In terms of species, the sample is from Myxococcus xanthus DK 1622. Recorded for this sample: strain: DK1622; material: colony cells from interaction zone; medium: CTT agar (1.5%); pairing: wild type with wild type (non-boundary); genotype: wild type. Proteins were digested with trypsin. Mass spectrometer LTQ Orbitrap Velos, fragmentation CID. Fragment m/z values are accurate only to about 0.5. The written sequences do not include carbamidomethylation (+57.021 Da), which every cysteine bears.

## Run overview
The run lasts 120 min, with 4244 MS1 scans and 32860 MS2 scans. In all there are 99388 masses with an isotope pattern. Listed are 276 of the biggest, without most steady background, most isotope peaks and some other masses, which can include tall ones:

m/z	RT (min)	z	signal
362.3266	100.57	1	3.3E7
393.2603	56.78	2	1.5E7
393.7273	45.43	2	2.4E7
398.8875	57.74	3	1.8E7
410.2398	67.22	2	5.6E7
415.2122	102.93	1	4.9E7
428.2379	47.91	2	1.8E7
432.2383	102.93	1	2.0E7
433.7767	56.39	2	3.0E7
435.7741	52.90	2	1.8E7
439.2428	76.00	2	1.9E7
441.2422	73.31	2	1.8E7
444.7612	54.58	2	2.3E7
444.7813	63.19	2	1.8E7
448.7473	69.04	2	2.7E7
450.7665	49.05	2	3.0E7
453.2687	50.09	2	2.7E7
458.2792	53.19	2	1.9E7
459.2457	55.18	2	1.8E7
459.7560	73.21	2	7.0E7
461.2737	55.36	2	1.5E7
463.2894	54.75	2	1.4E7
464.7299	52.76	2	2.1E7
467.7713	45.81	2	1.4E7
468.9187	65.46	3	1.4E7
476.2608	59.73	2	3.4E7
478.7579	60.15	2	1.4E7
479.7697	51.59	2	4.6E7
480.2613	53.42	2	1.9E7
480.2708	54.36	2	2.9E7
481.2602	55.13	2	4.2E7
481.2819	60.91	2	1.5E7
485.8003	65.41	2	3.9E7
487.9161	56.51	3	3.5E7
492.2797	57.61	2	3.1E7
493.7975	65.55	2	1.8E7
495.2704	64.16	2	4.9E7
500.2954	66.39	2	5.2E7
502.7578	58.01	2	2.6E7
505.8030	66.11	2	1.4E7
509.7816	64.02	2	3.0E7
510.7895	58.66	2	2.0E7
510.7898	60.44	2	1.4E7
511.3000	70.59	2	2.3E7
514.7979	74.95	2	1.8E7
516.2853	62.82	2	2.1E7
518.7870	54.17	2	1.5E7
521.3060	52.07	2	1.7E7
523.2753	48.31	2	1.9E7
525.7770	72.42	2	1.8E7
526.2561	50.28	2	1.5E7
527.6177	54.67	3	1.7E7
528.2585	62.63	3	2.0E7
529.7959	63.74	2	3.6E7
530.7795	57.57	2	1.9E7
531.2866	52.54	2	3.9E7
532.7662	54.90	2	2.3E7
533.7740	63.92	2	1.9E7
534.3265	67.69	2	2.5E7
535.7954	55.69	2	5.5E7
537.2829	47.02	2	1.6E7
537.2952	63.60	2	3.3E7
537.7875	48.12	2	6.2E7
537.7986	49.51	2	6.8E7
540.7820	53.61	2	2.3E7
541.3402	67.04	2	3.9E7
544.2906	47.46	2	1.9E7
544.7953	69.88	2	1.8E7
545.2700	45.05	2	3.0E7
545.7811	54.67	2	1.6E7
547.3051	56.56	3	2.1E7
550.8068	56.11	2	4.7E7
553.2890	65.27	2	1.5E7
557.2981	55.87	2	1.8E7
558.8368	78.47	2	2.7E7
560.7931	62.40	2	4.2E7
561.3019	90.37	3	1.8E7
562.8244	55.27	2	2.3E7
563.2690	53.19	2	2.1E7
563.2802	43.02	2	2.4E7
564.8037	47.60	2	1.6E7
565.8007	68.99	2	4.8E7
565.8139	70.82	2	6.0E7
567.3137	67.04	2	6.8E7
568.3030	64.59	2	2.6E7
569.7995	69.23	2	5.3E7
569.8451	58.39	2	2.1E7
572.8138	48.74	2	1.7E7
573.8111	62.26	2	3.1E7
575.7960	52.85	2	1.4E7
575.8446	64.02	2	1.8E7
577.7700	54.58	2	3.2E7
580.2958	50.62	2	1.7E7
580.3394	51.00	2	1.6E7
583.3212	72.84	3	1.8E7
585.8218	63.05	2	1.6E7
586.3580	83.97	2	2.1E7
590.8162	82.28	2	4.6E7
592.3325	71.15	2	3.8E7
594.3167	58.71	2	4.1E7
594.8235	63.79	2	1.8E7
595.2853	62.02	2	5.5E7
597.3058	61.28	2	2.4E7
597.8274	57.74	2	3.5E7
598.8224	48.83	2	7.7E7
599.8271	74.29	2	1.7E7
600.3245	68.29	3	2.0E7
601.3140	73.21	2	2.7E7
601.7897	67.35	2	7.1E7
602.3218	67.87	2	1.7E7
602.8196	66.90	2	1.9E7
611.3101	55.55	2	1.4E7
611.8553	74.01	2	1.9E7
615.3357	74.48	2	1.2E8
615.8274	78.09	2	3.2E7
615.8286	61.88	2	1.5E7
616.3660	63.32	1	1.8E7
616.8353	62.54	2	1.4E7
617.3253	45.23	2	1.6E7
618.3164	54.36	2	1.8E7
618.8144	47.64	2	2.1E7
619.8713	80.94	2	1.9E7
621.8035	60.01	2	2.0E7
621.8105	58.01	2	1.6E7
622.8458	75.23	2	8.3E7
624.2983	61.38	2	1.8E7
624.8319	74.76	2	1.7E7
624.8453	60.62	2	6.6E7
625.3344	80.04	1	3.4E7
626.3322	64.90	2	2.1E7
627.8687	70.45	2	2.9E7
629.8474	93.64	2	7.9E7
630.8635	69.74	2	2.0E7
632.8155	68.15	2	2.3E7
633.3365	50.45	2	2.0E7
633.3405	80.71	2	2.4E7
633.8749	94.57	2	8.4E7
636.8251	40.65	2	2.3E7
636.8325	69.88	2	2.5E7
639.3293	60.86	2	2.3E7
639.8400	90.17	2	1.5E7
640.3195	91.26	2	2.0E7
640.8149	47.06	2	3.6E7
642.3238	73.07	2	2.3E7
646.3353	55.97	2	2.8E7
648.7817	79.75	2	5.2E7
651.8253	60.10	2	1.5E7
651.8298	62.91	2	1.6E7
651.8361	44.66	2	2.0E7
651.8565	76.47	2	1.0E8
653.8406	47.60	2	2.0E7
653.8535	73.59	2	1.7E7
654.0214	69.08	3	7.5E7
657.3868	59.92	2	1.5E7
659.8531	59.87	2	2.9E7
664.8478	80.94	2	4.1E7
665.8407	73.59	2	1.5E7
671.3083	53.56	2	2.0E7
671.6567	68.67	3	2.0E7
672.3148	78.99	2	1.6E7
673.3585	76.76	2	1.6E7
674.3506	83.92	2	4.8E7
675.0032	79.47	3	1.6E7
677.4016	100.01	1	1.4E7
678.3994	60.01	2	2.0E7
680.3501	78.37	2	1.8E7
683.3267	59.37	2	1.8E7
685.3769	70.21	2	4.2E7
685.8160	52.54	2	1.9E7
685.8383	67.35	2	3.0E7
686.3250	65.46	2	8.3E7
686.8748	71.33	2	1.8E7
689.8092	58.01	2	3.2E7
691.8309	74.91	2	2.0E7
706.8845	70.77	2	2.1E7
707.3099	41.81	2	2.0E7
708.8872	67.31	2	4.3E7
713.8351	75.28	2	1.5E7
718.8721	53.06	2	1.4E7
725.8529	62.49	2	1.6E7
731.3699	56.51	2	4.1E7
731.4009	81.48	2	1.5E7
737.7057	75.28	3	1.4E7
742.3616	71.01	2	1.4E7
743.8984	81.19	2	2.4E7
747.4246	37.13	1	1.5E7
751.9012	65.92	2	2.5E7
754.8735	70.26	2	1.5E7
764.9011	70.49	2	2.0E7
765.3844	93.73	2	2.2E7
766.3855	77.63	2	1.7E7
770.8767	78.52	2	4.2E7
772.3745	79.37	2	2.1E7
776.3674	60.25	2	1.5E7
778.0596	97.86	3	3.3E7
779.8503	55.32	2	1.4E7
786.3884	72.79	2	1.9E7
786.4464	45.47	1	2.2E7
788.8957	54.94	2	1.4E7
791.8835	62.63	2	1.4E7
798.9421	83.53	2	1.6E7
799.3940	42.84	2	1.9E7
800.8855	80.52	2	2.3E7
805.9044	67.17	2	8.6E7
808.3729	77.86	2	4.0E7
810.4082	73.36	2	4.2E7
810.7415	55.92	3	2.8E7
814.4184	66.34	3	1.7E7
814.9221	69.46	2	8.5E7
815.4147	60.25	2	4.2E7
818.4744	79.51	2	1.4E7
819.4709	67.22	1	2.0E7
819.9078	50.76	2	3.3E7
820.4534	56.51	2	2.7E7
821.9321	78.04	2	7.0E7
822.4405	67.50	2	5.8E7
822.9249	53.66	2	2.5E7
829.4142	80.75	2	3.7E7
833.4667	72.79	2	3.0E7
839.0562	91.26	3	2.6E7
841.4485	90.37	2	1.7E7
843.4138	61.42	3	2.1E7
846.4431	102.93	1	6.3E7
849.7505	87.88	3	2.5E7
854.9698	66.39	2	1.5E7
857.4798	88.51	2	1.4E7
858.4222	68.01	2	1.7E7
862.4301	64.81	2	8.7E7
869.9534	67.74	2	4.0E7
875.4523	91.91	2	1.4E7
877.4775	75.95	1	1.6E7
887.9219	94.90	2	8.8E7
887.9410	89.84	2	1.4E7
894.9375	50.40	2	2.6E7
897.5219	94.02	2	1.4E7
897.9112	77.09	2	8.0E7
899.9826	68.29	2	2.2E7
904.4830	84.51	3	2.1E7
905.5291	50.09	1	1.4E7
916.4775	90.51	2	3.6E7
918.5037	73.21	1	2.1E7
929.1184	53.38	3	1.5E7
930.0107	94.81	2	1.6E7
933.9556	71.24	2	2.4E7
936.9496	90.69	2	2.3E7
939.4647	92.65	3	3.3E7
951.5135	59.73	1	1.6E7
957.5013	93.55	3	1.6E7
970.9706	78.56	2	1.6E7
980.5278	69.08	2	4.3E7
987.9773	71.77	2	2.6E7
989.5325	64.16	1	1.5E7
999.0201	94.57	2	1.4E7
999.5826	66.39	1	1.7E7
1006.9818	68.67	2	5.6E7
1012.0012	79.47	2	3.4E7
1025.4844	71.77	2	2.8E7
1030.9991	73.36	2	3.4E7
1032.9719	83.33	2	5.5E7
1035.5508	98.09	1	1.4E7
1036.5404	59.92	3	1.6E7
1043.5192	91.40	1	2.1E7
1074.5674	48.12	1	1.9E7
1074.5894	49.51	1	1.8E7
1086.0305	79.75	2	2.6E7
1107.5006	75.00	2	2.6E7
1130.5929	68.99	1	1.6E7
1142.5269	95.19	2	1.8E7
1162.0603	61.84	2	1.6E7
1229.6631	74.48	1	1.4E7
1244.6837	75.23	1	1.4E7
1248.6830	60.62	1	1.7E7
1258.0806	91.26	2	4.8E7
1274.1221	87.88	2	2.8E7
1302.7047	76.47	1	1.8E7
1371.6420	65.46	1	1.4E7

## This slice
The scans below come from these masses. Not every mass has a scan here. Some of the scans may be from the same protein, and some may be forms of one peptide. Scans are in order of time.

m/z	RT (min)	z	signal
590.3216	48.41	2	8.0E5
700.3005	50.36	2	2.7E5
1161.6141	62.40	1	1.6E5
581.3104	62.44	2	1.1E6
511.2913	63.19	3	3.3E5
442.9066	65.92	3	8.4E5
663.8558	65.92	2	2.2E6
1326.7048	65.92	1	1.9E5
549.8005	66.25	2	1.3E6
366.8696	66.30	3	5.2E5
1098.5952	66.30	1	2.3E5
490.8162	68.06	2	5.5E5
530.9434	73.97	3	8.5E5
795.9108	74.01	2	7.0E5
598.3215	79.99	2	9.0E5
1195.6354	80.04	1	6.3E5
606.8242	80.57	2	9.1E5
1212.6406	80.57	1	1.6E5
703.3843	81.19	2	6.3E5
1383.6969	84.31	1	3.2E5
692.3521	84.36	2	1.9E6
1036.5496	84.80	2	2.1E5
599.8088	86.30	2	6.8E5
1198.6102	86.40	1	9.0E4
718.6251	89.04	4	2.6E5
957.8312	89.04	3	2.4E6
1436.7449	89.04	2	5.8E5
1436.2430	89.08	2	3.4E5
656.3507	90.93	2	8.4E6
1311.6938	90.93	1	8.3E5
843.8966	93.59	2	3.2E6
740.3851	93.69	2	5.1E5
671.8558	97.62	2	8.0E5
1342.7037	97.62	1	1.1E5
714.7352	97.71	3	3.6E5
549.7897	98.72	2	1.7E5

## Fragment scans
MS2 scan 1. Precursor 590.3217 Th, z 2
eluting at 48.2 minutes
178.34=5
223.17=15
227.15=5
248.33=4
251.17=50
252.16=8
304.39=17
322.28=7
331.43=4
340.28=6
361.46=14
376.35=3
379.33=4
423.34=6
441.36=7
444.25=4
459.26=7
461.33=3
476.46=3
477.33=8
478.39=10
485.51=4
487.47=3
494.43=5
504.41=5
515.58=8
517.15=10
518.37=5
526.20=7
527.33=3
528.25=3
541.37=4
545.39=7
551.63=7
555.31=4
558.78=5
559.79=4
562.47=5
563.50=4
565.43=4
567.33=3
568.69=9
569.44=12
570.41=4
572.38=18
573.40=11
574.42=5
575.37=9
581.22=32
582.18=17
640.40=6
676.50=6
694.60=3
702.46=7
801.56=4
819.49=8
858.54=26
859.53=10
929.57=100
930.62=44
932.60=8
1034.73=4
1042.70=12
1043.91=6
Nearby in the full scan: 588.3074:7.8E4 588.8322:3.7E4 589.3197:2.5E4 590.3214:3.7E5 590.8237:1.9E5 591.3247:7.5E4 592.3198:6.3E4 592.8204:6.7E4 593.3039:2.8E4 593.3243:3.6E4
Fragment assignments: y2 +TK (248.33), y3 +L (361.46), y6 +DPE (702.46), y8 +GV (858.54), y9 +A (929.57), y10 +L (1042.70), b2 +HL (251.17), b3 +A (322.28), b4 +G (379.33), b5 +V (478.39), b8 +DPE (819.49), b9 +L (932.60), y5-H2O (569.44), b3-H2O (304.39), b6-H2O (575.37), a2 (223.17), a6 (565.43), p-H2O++ (581.22), y8 iso1 (859.53), y9 iso1 (930.62)
Candidate: HLAGVDPELTK - 0.99

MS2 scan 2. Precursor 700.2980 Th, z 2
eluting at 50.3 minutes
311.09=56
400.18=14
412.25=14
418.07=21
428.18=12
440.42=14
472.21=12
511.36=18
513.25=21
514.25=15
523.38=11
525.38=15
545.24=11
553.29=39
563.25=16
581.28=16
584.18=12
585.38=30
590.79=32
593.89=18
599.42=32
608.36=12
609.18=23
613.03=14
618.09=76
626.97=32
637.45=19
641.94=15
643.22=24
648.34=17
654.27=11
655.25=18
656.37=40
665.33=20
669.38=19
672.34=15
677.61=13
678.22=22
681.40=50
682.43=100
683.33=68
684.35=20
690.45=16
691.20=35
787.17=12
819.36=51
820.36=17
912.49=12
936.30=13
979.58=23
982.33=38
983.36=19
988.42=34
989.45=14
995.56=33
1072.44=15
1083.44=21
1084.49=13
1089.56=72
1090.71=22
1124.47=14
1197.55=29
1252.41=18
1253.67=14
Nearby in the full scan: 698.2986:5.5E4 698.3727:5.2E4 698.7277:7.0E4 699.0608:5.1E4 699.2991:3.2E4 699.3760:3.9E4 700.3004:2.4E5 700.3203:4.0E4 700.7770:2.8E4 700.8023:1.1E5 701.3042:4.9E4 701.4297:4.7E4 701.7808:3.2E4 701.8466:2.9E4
Fragment assignments: y2 +YE (311.09), y3 +T (412.25), y4 +V (511.36), y5 +H (648.34), y7 +NG (819.36), y8 +Y (982.33), y9 +T (1083.44), y10 +N (1197.55), y10++ (599.42), b4 (418.07), b5 +Y (581.28), b9 (988.42), b10 +T (1089.56), b11 +Y (1252.41), b11++ (626.97), b4-H2O (400.18), b5-H2O (563.25), b6-NH3 (678.22), b10-NH3 (1072.44), p-H2O++ (691.20), y7 iso1 (820.36), y8 iso1 (983.36), b9 iso1 (989.45), y9 iso1 (1084.49), b10 iso1 (1090.71)
Candidate: AMNTYNGHVTYE - 0.99

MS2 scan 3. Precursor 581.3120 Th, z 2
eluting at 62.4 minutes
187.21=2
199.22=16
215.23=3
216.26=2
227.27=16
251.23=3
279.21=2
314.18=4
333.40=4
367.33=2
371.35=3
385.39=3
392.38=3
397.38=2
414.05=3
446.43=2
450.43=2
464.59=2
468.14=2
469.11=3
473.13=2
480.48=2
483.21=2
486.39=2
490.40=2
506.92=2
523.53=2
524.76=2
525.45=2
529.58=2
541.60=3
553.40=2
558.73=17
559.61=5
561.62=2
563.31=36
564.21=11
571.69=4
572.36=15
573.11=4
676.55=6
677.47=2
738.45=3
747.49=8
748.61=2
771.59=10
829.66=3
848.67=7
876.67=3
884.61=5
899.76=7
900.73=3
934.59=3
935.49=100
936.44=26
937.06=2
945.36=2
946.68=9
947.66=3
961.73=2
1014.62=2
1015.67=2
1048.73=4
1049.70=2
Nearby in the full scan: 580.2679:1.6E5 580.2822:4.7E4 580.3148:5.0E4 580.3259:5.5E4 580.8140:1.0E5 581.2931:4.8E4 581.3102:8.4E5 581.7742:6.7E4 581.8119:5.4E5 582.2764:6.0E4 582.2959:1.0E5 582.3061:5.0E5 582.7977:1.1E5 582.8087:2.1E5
Fragment assignments: y2 +WK (333.40), y4 +EV (561.62), y5 +D (676.55), y6 +A (747.49), y7 +T (848.67), y8 +S (935.49), y9 +I (1048.73), b2 +II (227.27), b5 +STA (486.39), b8 +DEV (829.66), b9 +W (1015.67), b4-H2O (397.38), a2 (199.22), p-H2O++ (572.36), y5 iso1 (677.47), y6 iso1 (748.61), y8 iso1 (936.44), y9 iso1 (1049.70)
Candidate: IISTADEVWK - 0.99

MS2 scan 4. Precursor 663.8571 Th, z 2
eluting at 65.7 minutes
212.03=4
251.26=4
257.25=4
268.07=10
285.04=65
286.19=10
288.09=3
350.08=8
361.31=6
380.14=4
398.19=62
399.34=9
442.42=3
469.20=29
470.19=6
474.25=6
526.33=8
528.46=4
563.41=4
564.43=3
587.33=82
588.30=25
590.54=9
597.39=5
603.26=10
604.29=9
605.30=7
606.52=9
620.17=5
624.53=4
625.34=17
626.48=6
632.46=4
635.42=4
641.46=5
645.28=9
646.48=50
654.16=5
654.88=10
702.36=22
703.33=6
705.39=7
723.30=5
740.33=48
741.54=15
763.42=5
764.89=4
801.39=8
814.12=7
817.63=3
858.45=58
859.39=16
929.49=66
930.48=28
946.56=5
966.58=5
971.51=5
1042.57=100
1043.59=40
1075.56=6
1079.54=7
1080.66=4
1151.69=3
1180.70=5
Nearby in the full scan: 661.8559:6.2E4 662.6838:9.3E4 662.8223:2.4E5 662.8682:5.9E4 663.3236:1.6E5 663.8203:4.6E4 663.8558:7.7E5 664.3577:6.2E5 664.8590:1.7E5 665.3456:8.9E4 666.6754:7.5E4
Relative to scan 1, the neutral mass is about 147.07 Da heavier. Shared peaks include that scan's y3, y6, y8, y9 and y10. Shifted by that mass: scan 1's b2 to 398.19 (b3 here), b3 to 469.20 (b4 here), b4 to 526.33 (b5 here), b5 to 625.34 (b6 here), b8 to 966.58 (b9 here).
Fragment assignments: y3 +LTK (361.31), y5 +PE (587.33), y6 +D (702.36), y7 +V (801.39), y8 +G (858.45), y9 +A (929.49), y10 +L (1042.57), y11++ +H (590.54), b2 +FH (285.04), b3 +L (398.19), b4 +A (469.20), b5 +G (526.33), b6 +V (625.34), b7 +D (740.33), b9 +PE (966.58), b10 +L (1079.54), b11 +T (1180.70), b2-NH3 (268.07), b3-H2O (380.14), a2 (257.25), a6 (597.39), p-H2O++ (654.88), b3 iso1 (399.34), b4 iso1 (470.19), y5 iso1 (588.30), b6 iso1 (626.48), y6 iso1 (703.33), y8 iso1 (859.39), y9 iso1 (930.48), y10 iso1 (1043.59), b10 iso1 (1080.66)
Candidate: FHLAGVDPELTK - 0.99

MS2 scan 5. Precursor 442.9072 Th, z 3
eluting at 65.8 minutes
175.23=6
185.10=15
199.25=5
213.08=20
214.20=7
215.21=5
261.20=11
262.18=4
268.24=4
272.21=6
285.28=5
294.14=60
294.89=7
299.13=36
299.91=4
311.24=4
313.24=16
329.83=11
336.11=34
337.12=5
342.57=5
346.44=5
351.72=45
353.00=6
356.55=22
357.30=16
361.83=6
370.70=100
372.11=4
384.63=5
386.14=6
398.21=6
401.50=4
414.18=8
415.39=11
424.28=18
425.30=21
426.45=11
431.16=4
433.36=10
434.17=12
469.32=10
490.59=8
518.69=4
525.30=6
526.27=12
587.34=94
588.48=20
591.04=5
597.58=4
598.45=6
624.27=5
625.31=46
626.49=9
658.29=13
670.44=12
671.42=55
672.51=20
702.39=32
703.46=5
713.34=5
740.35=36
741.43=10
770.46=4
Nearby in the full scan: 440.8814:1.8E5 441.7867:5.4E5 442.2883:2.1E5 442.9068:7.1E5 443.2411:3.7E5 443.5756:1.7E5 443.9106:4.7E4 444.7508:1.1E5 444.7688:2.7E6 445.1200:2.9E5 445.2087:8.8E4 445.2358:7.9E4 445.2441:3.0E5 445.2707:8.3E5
Same neutral mass as scan 4, in a different charge state and at about the same time. Recurring here: that scan's b3, b4, b5, b6, b7, y5 and y6.
Fragment assignments: y5 (587.34), y5++ (294.14), y6 +D (702.39), y6++ (351.72), b3 +FHL (398.21), b4 +A (469.32), b5 +G (526.27), b6 +V (625.31), b6++ (313.24), b7 +D (740.35), b7++ (370.70), y5 iso1 (588.48), b6 iso1 (626.49), y6 iso1 (703.46), b7 iso1 (741.43)
Candidate: FHLAGVDPELTK - 0.99

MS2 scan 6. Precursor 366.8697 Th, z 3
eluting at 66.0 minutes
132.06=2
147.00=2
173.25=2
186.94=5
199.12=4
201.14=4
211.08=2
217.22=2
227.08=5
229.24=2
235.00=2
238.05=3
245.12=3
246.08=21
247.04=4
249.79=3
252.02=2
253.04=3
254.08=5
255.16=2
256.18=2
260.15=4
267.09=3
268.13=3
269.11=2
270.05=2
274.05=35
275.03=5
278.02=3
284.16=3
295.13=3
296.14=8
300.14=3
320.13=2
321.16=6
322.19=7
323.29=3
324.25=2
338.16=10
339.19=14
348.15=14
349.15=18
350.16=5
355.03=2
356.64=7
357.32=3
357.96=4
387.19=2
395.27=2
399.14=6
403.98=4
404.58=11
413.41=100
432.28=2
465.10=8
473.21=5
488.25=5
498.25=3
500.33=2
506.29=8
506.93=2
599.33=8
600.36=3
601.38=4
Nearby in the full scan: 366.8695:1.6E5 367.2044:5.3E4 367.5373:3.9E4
Fragment assignments: y2 +HK (284.16), y3 +D (399.14), y4 +V (498.25), y5 +T (599.33), y7++ +LL (413.41), y8++ +W (506.29), y8+++ (338.16), b2 +SW (274.05), b4 +LL (500.33), b5 +T (601.38), a2 (246.08), y6-NH3++ or y6-H2O++ (348.15), y7-H2O++ or y7-NH3++ (404.58), y5 iso1 (600.36)
Candidate: SWLLTVDHK - 0.99

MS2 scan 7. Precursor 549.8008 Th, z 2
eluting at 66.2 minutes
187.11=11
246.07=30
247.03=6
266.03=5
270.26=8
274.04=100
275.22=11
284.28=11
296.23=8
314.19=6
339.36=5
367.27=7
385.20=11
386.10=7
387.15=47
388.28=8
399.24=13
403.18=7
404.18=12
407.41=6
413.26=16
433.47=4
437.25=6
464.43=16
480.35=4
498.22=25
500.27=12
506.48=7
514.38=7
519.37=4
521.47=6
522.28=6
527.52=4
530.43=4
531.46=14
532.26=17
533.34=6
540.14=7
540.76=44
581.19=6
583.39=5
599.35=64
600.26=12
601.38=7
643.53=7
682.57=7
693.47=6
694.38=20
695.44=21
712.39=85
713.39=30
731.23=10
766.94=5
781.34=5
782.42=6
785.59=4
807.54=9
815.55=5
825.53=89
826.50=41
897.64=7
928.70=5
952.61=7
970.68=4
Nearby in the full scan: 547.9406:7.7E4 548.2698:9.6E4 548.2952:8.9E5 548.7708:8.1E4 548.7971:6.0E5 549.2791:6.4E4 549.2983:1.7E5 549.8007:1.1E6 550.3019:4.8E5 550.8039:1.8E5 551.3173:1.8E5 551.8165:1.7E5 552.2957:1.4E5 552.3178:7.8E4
Same neutral mass as scan 6, in a different charge state and at about the same time. Recurring here: scan 6's b2, b4, b5, y2, y3, y4, y5 and y7++.
Fragment assignments: y2 +HK (284.28), y3 +D (399.24), y4 +V (498.22), y5 +T (599.35), y6 +L (712.39), y7 +L (825.53), y7++ (413.26), b2 +SW (274.04), b3 +L (387.15), b4 +L (500.27), b5 +T (601.38), b7 +VD (815.55), b8 +H (952.61), y4-H2O (480.35), y6-H2O (694.38), y6-NH3 (695.44), y7-H2O (807.54), y7-H2O++ (404.18), b5-H2O (583.39), a2 (246.07), p-H2O++ (540.76), b3 iso1 (388.28), y5 iso1 (600.26), y6 iso1 (713.39), y7 iso1 (826.50)
Candidate: SWLLTVDHK - 0.99

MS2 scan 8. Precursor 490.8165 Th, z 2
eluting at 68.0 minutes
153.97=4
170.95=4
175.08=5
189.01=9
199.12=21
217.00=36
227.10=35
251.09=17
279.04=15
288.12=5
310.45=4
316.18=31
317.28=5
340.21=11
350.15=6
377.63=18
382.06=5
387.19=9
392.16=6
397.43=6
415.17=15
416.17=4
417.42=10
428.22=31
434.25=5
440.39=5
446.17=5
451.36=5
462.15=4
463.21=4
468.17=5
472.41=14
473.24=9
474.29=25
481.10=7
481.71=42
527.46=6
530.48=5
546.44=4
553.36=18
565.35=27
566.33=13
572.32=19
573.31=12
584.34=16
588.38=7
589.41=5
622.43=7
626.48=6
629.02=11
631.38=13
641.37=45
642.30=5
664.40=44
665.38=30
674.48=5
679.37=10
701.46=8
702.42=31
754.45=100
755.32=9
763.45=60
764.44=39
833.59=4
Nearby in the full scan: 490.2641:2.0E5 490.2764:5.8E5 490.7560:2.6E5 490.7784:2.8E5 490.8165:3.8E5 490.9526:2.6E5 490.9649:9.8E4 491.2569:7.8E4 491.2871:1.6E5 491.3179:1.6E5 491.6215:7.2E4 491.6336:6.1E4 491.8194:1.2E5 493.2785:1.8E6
Fragment assignments: y1 +R (175.08), y4 +PGV (428.22), y5 +V (527.46), y6 +G (584.34), y7 +G (641.37), y8 +L (754.45), y8++ (377.63), y9++ +L (434.25), b2 +IL (227.10), b3 +L (340.21), b6 +GGV (553.36), a2 (199.12), a7 (622.43), p-H2O++ (481.71), y7 iso1 (642.30), y8 iso1 (755.32)
Candidate: ILLGGVPGVR - 0.99

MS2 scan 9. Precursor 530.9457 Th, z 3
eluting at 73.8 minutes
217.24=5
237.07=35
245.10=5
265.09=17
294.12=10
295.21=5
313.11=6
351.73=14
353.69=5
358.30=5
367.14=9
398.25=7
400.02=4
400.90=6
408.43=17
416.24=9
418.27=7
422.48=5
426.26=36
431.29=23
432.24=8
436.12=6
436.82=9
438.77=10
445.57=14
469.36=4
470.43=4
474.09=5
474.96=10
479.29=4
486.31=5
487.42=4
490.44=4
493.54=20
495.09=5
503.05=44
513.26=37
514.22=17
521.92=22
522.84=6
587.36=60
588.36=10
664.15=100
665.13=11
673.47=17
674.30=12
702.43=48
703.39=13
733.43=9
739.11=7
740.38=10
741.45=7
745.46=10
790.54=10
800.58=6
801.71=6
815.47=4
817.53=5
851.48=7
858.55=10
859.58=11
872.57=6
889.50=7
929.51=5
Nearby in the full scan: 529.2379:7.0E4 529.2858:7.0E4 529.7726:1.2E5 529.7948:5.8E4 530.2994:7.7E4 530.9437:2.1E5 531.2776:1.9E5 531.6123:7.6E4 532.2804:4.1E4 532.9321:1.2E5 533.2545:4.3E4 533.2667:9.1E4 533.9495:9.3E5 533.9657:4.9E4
Relative to scan 5, this peptide measures about 264.12 Da heavier. Shared peaks include that scan's y5, y6 and y6++. Moved by the same mass, divided by the ion's charge: scan 5's b4 to 733.43 (b6 here), b5 to 790.54 (b7 here), b6 to 889.50 (b8 here), b6++ to 445.57 (b8++ here), b7++ to 503.05 (b9++ here).
Fragment assignments: y4 (490.44), y5 +P (587.36), y6 +D (702.43), y6++ (351.73), y8 +GV (858.55), y9 +A (929.51), y10++ +L (521.92), y12++ +FH (664.15), y13++ +Y (745.46), b2 +TY (265.09), b6 (733.43), b7 +G (790.54), b8 +V (889.50), b8++ (445.57), b9++ +D (503.05), a2 (237.07), y5 iso1 (588.36), y6 iso1 (703.39)
Candidate: TYFHLAGVDPELTK - 0.99

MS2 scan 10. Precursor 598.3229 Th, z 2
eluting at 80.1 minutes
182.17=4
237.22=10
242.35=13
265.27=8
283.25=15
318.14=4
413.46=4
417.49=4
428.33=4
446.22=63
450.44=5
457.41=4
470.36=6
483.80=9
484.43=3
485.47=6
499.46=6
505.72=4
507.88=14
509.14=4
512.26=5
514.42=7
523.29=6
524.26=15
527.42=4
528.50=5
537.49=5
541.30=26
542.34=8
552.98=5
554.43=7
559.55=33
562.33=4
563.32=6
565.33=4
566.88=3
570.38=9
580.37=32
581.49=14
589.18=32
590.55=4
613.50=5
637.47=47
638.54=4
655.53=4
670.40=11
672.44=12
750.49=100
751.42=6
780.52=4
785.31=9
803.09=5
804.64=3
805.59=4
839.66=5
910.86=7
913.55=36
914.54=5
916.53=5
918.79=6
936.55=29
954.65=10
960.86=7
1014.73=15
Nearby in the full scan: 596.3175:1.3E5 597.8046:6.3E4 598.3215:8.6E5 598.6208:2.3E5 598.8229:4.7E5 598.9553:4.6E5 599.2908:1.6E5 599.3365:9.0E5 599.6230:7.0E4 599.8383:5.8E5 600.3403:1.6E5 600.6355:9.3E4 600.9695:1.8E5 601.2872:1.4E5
Fragment assignments: y1 +Y (182.17), y2 +T (283.25), y3 +Y (446.22), y4 +I (559.55), y5 +I (672.44), y8 +PGQ (954.65), b2 +IQ (242.35), b5 +PGQ (524.26), b6 +I (637.47), b7 +I (750.49), b8 +Y (913.55), b9 +T (1014.73), y2-H2O (265.27), y3-H2O (428.33), y4-H2O (541.30), y7-H2O (839.66), y8-H2O (936.55), p-H2O++ (589.18), y4-H2O iso1 (542.34), b6 iso1 (638.54), b7 iso1 (751.42), b8 iso1 (914.54)
Candidate: IQPGQIIYTY - 0.99

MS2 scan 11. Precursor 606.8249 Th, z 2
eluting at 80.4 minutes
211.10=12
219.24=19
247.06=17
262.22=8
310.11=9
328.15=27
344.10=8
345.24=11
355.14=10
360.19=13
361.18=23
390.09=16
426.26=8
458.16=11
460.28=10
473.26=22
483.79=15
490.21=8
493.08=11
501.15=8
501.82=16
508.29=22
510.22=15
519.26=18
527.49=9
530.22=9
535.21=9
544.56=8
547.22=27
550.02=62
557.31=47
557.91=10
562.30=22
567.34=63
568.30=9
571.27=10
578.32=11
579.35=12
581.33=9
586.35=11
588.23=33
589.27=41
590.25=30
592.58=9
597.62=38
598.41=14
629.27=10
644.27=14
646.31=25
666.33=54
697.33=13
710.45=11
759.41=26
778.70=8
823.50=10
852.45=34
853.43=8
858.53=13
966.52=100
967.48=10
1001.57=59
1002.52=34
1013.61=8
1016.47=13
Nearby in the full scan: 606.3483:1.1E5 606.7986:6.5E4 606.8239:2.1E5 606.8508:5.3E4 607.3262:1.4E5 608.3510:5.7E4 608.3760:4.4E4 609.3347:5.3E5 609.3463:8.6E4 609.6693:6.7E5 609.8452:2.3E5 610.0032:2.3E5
Fragment assignments: y2 +YK (310.11), y4 +TV (510.22), y5 +G (567.34), y6 +V (666.33), y7 +W (852.45), y8 +N (966.52), y8++ (483.79), y9++ +F (557.31), b2 +VF (247.06), b3 +N (361.18), b4 +W (547.22), b5 +V (646.31), b3-NH3 (344.10), b4-NH3 (530.22), b5-NH3 (629.27), a4 (519.26), p-H2O++ (597.62), y5 iso1 (568.30), y7 iso1 (853.43), y8 iso1 (967.48)
Candidate: VFNWVGTVYK - 0.99

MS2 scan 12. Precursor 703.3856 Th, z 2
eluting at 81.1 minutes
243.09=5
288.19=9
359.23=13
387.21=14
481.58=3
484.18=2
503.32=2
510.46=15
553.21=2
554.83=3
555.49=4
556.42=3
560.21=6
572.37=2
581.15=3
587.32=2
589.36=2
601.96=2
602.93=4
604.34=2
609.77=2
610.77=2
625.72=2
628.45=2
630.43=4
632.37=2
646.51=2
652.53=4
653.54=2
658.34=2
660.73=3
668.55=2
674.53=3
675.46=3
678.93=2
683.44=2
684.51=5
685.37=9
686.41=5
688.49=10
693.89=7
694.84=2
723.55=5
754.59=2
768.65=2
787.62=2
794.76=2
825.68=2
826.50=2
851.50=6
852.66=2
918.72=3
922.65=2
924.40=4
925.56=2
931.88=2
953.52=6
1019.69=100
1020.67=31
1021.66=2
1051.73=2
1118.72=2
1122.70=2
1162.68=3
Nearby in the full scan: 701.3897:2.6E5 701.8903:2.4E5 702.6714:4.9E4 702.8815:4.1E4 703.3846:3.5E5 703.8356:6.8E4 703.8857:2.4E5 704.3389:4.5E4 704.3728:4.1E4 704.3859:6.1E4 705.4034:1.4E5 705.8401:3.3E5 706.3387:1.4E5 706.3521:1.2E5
Fragment assignments: y7 (652.53), y8 +A (723.55), y10 +GA (851.50), y11 +A (922.65), y12 +P (1019.69), y12++ (510.46), b3 +VGM (288.19), b4 +V (387.21), b5 +P (484.18), b6 +A (555.49), b8 +GA (683.44), b9 +A (754.59), b12 +ALI (1051.73), a4 (359.23), y7 iso1 (653.54), y10 iso1 (852.66), y12 iso1 (1020.67)
Candidate: VGMVPAGAAALIAAGH - 0.99

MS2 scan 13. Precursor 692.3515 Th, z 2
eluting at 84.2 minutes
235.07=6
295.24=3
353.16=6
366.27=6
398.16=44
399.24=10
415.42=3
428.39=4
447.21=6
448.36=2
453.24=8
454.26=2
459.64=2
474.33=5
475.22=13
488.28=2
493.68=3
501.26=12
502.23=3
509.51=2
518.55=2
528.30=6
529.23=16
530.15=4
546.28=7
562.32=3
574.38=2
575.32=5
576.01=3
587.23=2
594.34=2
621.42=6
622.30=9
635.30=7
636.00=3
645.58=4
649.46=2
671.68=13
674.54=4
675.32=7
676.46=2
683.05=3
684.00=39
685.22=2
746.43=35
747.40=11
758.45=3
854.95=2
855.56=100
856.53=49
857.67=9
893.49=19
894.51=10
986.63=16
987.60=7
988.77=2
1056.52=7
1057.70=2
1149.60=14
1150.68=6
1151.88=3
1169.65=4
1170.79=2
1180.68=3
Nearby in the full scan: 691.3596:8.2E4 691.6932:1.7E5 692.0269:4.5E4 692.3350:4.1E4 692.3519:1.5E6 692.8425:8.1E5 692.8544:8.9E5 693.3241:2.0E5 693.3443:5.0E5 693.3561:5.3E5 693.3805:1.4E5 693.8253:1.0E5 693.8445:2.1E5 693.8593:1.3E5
Fragment assignments: y6 (574.38), y8 +IA (758.45), y9 +P (855.56), y9++ (428.39), y10 +M (986.63), y11 +Y (1149.60), y11++ (575.32), b2 +YA (235.07), b3 +Y (398.16), b4 +M (529.23), b11 (1180.68), a4 (501.26), b3 iso1 (399.24), b4 iso1 (530.15), y9 iso1 (856.53), y10 iso1 (987.60), y11 iso1 (1150.68)
Candidate: YAYMPIADALAGK - 0.99

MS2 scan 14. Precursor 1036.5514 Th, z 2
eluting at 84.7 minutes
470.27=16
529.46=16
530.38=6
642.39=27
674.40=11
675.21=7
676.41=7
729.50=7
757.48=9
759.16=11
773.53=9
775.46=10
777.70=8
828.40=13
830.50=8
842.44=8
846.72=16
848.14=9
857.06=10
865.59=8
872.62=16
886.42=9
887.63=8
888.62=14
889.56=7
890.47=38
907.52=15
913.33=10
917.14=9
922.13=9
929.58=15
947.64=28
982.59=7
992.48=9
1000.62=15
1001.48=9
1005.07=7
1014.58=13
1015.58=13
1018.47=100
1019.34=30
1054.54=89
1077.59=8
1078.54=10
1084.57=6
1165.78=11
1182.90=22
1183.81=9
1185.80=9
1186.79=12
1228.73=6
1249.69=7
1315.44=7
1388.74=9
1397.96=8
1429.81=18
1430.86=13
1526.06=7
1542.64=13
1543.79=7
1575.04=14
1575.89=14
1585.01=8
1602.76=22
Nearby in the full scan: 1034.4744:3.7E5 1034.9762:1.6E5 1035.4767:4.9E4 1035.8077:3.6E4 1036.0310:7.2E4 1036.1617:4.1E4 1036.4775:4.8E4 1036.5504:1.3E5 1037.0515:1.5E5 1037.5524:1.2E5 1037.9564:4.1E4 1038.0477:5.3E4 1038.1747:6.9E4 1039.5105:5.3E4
Fragment assignments: y4 (470.27), y8 (842.44), y10 +PD (1054.54), b9 (890.47), b10 +Q (1018.47), b16 (1602.76), b10 iso1 (1019.34)
Candidate: AAAVAYETLQPDDGSLPLLK - 0.90

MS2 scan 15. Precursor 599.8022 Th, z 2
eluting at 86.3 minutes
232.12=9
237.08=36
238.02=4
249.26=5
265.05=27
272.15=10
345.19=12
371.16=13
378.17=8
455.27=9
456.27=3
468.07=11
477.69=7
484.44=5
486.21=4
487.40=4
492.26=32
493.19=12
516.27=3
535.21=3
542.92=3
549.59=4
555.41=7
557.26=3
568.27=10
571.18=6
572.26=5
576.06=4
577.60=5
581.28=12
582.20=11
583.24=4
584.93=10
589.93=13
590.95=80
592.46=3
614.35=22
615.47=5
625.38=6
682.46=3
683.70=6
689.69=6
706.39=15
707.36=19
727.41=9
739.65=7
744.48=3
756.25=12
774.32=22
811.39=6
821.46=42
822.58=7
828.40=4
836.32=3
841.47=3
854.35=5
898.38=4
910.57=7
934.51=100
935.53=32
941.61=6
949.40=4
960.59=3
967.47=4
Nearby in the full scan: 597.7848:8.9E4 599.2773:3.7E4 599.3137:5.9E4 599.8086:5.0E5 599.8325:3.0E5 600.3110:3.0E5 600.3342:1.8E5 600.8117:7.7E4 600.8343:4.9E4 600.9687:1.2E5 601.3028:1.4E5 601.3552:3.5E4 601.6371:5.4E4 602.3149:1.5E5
Fragment assignments: y2 +GR (232.12), y3 +L (345.19), y4 +F (492.26), y6 +DV (706.39), y7 +D (821.46), y8 +L (934.51), y8++ (468.07), b2 +TY (265.05), b3 +L (378.17), b4 +D (493.19), b6 +DV (707.36), b7 +F (854.35), b8 +L (967.47), b7-H2O (836.32), b8-H2O (949.40), a2 (237.08), p-H2O++ (590.95), y7 iso1 (822.58), y8 iso1 (935.53)
Candidate: TYLDDVFLGR - 0.90

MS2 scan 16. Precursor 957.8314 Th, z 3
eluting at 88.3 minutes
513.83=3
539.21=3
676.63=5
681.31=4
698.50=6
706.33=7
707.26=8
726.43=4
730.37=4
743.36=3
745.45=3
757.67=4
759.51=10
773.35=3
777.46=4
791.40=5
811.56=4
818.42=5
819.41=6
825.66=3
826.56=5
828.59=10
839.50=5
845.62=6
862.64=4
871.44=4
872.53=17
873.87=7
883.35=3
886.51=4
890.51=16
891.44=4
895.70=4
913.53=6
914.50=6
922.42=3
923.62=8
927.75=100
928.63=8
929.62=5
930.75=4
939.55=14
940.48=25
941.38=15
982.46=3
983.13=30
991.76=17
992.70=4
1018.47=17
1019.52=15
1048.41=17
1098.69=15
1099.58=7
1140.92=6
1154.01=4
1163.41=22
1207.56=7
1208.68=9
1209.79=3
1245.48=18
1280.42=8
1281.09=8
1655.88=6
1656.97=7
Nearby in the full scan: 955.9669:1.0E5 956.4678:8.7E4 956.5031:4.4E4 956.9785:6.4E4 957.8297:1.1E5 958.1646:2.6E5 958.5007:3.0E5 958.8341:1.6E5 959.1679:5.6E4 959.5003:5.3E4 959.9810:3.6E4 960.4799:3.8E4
Fragment assignments: y8 (818.42), y18++ (927.75), y19++ +Q (991.76), y20++ +L (1048.41), y21++ +T (1098.69), y22++ +E (1163.41), y24++ +AY (1280.42), b8 (777.46), b9 +L (890.51), b10 +Q (1018.47), b15++ (745.45), b8-H2O (759.51), b9-H2O (872.53), b9 iso1 (891.44)
Candidate: AAAVAYETLQPDDGSLPLLKPMSEVAGK - 0.90

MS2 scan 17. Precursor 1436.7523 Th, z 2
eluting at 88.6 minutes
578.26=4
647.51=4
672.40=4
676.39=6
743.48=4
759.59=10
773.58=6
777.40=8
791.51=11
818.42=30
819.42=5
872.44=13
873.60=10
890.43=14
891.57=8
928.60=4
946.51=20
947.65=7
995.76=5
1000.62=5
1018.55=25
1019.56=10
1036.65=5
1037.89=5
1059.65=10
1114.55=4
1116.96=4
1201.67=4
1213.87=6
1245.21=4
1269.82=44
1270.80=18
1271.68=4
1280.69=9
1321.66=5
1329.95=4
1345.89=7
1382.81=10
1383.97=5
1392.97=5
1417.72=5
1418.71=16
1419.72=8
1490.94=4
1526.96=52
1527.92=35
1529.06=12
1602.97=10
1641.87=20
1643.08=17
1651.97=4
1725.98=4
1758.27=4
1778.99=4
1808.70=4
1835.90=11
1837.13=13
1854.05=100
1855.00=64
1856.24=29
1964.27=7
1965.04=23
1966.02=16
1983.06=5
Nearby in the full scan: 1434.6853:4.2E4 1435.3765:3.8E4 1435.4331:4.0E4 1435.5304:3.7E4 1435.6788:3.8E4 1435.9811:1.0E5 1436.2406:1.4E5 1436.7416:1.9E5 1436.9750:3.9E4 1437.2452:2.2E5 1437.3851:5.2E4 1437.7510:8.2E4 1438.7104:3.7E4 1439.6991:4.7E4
Fragment assignments: y8 (818.42), y9 +K (946.51), y10 +L (1059.65), y12 +PL (1269.82), y13 +L (1382.81), y15 +GS (1526.96), y16 +D (1641.87), y18 +PD (1854.05), y25++ (1329.95), b7 (676.39), b8 +T (777.40), b9 +L (890.43), b10 +Q (1018.55), b16 (1602.97), y9-H2O (928.60), y18-H2O (1835.90), y19-NH3 (1965.04), b9-H2O (872.44), b10-H2O (1000.62), y8 iso1 (819.42), b9 iso1 (891.57), y9 iso1 (947.65), b10 iso1 (1019.56), y12 iso1 (1270.80), y13 iso1 (1383.97), y15 iso1 (1527.92), y18 iso1 (1855.00), y19-NH3 iso1 (1966.02)
Candidate: AAAVAYETLQPDDGSLPLLKPMSEVAGK as its M+1 isotope - 0.85; alternatively other - 0.15

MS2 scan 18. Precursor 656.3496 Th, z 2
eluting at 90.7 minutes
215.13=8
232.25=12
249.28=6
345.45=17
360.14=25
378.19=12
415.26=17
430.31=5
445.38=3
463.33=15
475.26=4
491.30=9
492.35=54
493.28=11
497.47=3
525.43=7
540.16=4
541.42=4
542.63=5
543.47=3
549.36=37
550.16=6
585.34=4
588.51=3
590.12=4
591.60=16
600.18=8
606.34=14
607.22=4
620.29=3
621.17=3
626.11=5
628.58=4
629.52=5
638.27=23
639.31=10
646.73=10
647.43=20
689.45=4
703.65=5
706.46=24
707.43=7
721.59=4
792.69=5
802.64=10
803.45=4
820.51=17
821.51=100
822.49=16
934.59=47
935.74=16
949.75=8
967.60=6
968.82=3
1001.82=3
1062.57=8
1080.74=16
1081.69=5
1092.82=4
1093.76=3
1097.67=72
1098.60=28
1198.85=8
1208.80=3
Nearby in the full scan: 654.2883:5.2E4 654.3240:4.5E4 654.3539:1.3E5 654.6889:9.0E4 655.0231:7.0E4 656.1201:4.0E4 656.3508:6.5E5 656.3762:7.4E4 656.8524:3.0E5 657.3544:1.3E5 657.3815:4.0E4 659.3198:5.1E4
Compared with scan 15, this peptide measures about 113.09 Da heavier. Shared peaks include that scan's y2, y3, y4, y6, y7 and y8. Shifted by that mass: that scan's b2 to 378.19 (b3 here), b3 to 491.30 (b4 here), b4 to 606.34 (b5 here), b6 to 820.51 (b7 here), b7 to 967.60 (b8 here).
Fragment assignments: y2 +GR (232.25), y3 +L (345.45), y4 +F (492.35), y5 +V (591.60), y6 +D (706.46), y7 +D (821.51), y8 +L (934.59), y9 +Y (1097.67), y9++ (549.36), y10++ +T (600.18), b3 +LTY (378.19), b4 +L (491.30), b5 +D (606.34), b7 +DV (820.51), b8 +F (967.60), b9 +L (1080.74), y4-NH3 (475.26), y6-NH3 (689.45), b3-H2O (360.14), b5-H2O (588.51), b9-H2O (1062.57), a4 (463.33), b2 or y2-NH3 (215.13), p-H2O++ (647.43), y4 iso1 (493.28), b5 iso1 (607.22), y6 iso1 (707.43), y7 iso1 (822.49), y8 iso1 (935.74), b9 iso1 (1081.69), y9 iso1 (1098.60)
Candidate: LTYLDDVFLGR - 0.99

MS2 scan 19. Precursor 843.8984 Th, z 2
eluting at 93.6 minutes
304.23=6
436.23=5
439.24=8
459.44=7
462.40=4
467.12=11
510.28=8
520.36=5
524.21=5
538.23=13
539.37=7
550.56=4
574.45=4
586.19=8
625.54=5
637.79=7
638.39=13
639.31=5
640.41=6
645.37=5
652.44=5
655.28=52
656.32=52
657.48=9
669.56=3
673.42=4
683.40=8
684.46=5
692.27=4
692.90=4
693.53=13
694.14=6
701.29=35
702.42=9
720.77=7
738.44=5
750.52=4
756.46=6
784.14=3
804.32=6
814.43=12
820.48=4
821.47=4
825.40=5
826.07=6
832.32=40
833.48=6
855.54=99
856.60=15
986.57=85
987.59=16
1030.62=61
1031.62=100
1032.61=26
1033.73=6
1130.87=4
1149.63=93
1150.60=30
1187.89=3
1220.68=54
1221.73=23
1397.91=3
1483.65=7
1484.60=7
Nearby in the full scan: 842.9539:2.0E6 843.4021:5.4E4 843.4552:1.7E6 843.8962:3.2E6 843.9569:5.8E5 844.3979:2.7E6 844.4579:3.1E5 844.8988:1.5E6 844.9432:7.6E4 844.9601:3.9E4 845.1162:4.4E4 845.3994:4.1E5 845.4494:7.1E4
Relative to scan 13, this peptide measures about 303.09 Da heavier. Shared peaks include that scan's y6, y9, y10 and y11. Shifted by that mass: that scan's b2 to 538.23 (b5 here), b3 to 701.29 (b6 here), b4 to 832.32 (b7 here), b11 to 1483.65 (b14 here).
Fragment assignments: y5 (459.44), y6 +D (574.45), y7 +A (645.37), y9 +PI (855.54), y10 +M (986.57), y11 +Y (1149.63), y12 +A (1220.68), b3 +DMG (304.23), b4 +Y (467.12), b5 +A (538.23), b6 +Y (701.29), b7 +M (832.32), b14 (1483.65), b5-H2O (520.36), b7-H2O (814.43), a4 (439.24), a5 (510.28), a6 (673.42), a7 (804.32), b6-H2O or y13-H2O++ (683.40), b6 iso1 (702.42), b7 iso1 (833.48), y9 iso1 (856.60), y10 iso1 (987.59), y11 iso1 (1150.60), y12 iso1 (1221.73), b14 iso1 (1484.60)
Candidate: DMGYAYMPIADALAGK - 0.99

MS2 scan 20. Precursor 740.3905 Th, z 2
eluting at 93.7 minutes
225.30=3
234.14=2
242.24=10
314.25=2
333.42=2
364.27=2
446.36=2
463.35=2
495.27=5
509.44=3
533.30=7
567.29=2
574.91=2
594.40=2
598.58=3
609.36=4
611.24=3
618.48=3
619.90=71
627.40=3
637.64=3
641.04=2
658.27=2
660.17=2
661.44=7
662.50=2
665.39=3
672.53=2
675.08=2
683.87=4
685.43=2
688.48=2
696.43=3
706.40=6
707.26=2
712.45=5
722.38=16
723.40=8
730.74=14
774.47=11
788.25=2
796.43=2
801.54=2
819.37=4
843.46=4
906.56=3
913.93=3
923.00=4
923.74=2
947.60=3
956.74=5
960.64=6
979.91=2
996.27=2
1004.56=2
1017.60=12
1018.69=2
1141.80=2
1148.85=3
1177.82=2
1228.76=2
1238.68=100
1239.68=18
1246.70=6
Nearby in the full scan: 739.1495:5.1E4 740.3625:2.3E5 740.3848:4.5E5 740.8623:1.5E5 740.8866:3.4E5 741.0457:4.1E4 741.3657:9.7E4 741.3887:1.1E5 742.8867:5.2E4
Against scan 10, this peptide measures about 284.14 Da heavier. The peaks in common include that scan's b2 and b6. Moved by the same mass: scan 10's y2 to 567.29 (y4 here), y4 to 843.46 (y6 here), y5 to 956.74 (y7 here), y8 to 1238.68 (y10 here).
Fragment assignments: y4 (567.29), y6 +IY (843.46), y7 +I (956.74), y10 +PGQ (1238.68), y10++ (619.90), b2 +IQ (242.24), b6 (637.64), b10 (1177.82), y5-H2O (712.45), b2-NH3 (225.30), y10 iso1 (1239.68)
Candidate: IQPGQIIYTYFH - 0.99

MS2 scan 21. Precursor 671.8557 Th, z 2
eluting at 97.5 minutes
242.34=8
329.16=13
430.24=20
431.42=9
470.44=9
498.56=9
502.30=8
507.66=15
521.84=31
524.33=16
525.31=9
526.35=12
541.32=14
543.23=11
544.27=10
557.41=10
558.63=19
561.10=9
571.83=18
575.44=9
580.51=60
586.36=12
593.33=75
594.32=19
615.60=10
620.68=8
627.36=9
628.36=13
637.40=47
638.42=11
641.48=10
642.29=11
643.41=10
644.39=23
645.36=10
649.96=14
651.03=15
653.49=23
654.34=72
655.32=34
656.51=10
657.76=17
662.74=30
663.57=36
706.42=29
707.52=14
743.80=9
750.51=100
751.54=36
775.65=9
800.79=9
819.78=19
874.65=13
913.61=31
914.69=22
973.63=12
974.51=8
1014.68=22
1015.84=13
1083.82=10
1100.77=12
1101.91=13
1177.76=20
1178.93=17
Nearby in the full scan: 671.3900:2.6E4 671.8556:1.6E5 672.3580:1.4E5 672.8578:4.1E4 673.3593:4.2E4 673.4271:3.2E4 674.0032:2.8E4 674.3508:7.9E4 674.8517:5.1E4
Compared with scan 20, the neutral mass is about 137.07 Da lighter. Recurring here: scan 20's b2, b6 and b10. Shifted by that mass: that scan's y4 to 430.24 (y3 here), y6 to 706.42 (y5 here).
Fragment assignments: y2 +YF (329.16), y3 +T (430.24), y4 +Y (593.33), y5 +I (706.42), b2 +IQ (242.34), b5 +PGQ (524.33), b6 +I (637.40), b7 +I (750.51), b8 +Y (913.61), b9 +T (1014.68), b10 +Y (1177.76), y4 iso1 (594.32), b6 iso1 (638.42), y5 iso1 (707.52), b7 iso1 (751.54), b8 iso1 (914.69), b9 iso1 (1015.84), b10 iso1 (1178.93)
Candidate: IQPGQIIYTYF - 0.99

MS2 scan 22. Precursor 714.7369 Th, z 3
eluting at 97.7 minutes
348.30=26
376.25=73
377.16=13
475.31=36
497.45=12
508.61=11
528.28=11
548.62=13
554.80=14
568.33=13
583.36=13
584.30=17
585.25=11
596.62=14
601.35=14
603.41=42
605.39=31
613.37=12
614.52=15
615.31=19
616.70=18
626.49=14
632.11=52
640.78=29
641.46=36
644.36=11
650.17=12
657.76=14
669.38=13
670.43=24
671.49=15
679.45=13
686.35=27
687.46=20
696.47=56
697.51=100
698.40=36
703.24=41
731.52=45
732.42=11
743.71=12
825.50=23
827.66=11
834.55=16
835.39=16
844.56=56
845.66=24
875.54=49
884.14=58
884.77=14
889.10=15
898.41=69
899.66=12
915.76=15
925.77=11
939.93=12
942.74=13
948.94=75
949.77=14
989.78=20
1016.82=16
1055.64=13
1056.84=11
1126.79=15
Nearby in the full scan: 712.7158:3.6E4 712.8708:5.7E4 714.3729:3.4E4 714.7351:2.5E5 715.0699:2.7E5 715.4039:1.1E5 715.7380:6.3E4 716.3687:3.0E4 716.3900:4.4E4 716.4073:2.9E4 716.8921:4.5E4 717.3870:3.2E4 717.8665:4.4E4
Fragment assignments: y3 +TQK (376.25), y4 +V (475.31), y5 +Q (603.41), y6 +Q (731.52), y7 +L (844.56), y17++ (898.41), y18++ +T (948.94), b3 +VFT (348.30), b6 +PAQ (644.36), b10 (1055.64), b10++ (528.28), b12++ +AT (614.52), b13++ +A (650.17), b16++ +LQQ (834.55), b17++ +V (884.14), b12-H2O++ (605.39), b14-H2O++ (697.51), b16-H2O++ (825.50), b18-H2O++ (925.77), b19-H2O++ (989.78), y3 iso1 (377.16), y6 iso1 (732.42), y7 iso1 (845.66)
Candidate: VFTPAQVQALATALQQVTQK - 0.99

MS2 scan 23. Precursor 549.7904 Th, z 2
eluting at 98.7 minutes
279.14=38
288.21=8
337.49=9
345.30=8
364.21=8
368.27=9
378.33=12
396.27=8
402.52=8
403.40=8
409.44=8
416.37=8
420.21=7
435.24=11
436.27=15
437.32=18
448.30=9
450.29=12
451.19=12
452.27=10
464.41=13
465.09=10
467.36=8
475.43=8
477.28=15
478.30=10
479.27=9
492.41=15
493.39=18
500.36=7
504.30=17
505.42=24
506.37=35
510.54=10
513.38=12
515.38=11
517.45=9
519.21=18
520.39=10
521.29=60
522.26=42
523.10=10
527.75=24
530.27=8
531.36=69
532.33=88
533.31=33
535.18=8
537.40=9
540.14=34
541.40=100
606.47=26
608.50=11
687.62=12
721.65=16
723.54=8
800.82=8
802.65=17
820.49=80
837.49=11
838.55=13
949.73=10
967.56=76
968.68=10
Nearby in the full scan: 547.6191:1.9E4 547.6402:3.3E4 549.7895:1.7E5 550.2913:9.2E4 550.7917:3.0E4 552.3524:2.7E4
Relative to scan 18, this peptide measures about 213.12 Da lighter. The peaks in common include that scan's b5, b7 and b8. Moved by the same mass: that scan's y4 to 279.14 (y2 here), y6 to 493.39 (y4 here), y7 to 608.50 (y5 here).
Fragment assignments: y2 +FL (279.14), y4 +DV (493.39), y5 +D (608.50), b5 (606.47), b7 +DV (820.49), b8 +F (967.56), b3 or y3 (378.33), b8 iso1 (968.68)
Candidate: LTYLDDVFL - 0.98

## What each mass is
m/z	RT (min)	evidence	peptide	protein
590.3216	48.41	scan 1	HLAGVDPELTK	ald
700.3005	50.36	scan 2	AMNTYNGHVTYE	ald
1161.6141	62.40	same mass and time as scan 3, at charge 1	IISTADEVWK	ald
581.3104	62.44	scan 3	IISTADEVWK	ald
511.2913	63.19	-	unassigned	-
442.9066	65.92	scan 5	FHLAGVDPELTK	ald
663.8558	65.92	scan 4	FHLAGVDPELTK	ald
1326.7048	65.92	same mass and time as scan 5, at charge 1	FHLAGVDPELTK	ald
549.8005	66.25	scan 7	SWLLTVDHK	ctaD
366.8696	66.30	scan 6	SWLLTVDHK	ctaD
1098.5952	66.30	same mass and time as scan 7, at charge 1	SWLLTVDHK	ctaD
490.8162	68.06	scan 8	ILLGGVPGVR	ald
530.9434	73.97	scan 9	TYFHLAGVDPELTK	ald
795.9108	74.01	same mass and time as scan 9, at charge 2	TYFHLAGVDPELTK	ald
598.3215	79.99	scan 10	IQPGQIIYTY	ald
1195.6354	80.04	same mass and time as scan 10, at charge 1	IQPGQIIYTY	ald
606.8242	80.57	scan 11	VFNWVGTVYK	ctaD
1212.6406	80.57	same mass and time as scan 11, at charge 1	VFNWVGTVYK	ctaD
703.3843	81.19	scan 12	VGMVPAGAAALIAAGH	ald
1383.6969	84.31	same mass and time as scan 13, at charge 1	YAYMPIADALAGK	ald
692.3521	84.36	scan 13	YAYMPIADALAGK	ald
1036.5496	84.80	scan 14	AAAVAYETLQPDDGSLPLLK	ald
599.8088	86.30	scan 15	TYLDDVFLGR	ald
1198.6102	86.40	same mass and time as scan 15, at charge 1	TYLDDVFLGR	ald
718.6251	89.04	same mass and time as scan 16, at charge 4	AAAVAYETLQPDDGSLPLLKPMSEVAGK	ald
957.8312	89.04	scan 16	AAAVAYETLQPDDGSLPLLKPMSEVAGK	ald
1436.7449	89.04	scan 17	AAAVAYETLQPDDGSLPLLKPMSEVAGK as its M+1 isotope	ald
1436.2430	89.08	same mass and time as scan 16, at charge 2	AAAVAYETLQPDDGSLPLLKPMSEVAGK	ald
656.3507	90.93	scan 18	LTYLDDVFLGR	ald
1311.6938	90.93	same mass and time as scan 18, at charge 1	LTYLDDVFLGR	ald
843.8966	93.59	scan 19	DMGYAYMPIADALAGK	ald
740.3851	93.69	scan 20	IQPGQIIYTYFH	ald
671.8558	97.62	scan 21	IQPGQIIYTYF	ald
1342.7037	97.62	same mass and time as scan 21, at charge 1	IQPGQIIYTYF	ald
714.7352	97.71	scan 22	VFTPAQVQALATALQQVTQK	DUF1877 domain-containing protein (Q1DDA4)
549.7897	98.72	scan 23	LTYLDDVFL	ald

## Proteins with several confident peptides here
- Scans 1, 2, 3, 4, 5, 8, 9, 10, 12, 13, 14, 15, 16, 17, 18, 19, 20, 21 and 23: 17 peptides of Alanine dehydrogenase (ald, Q1D4V2). These scans cover residues 16-31, 57-66, 85-106, 113-140, 159-168, 205-215, 343-354 and 359-374 of its 374 residues.
- Scans 6, 7 and 11: 2 peptides of Cytochrome c oxidase subunit 1 (ctaD, Q1CZF1). These scans cover residues 35-43 and 345-354 of its 556 residues.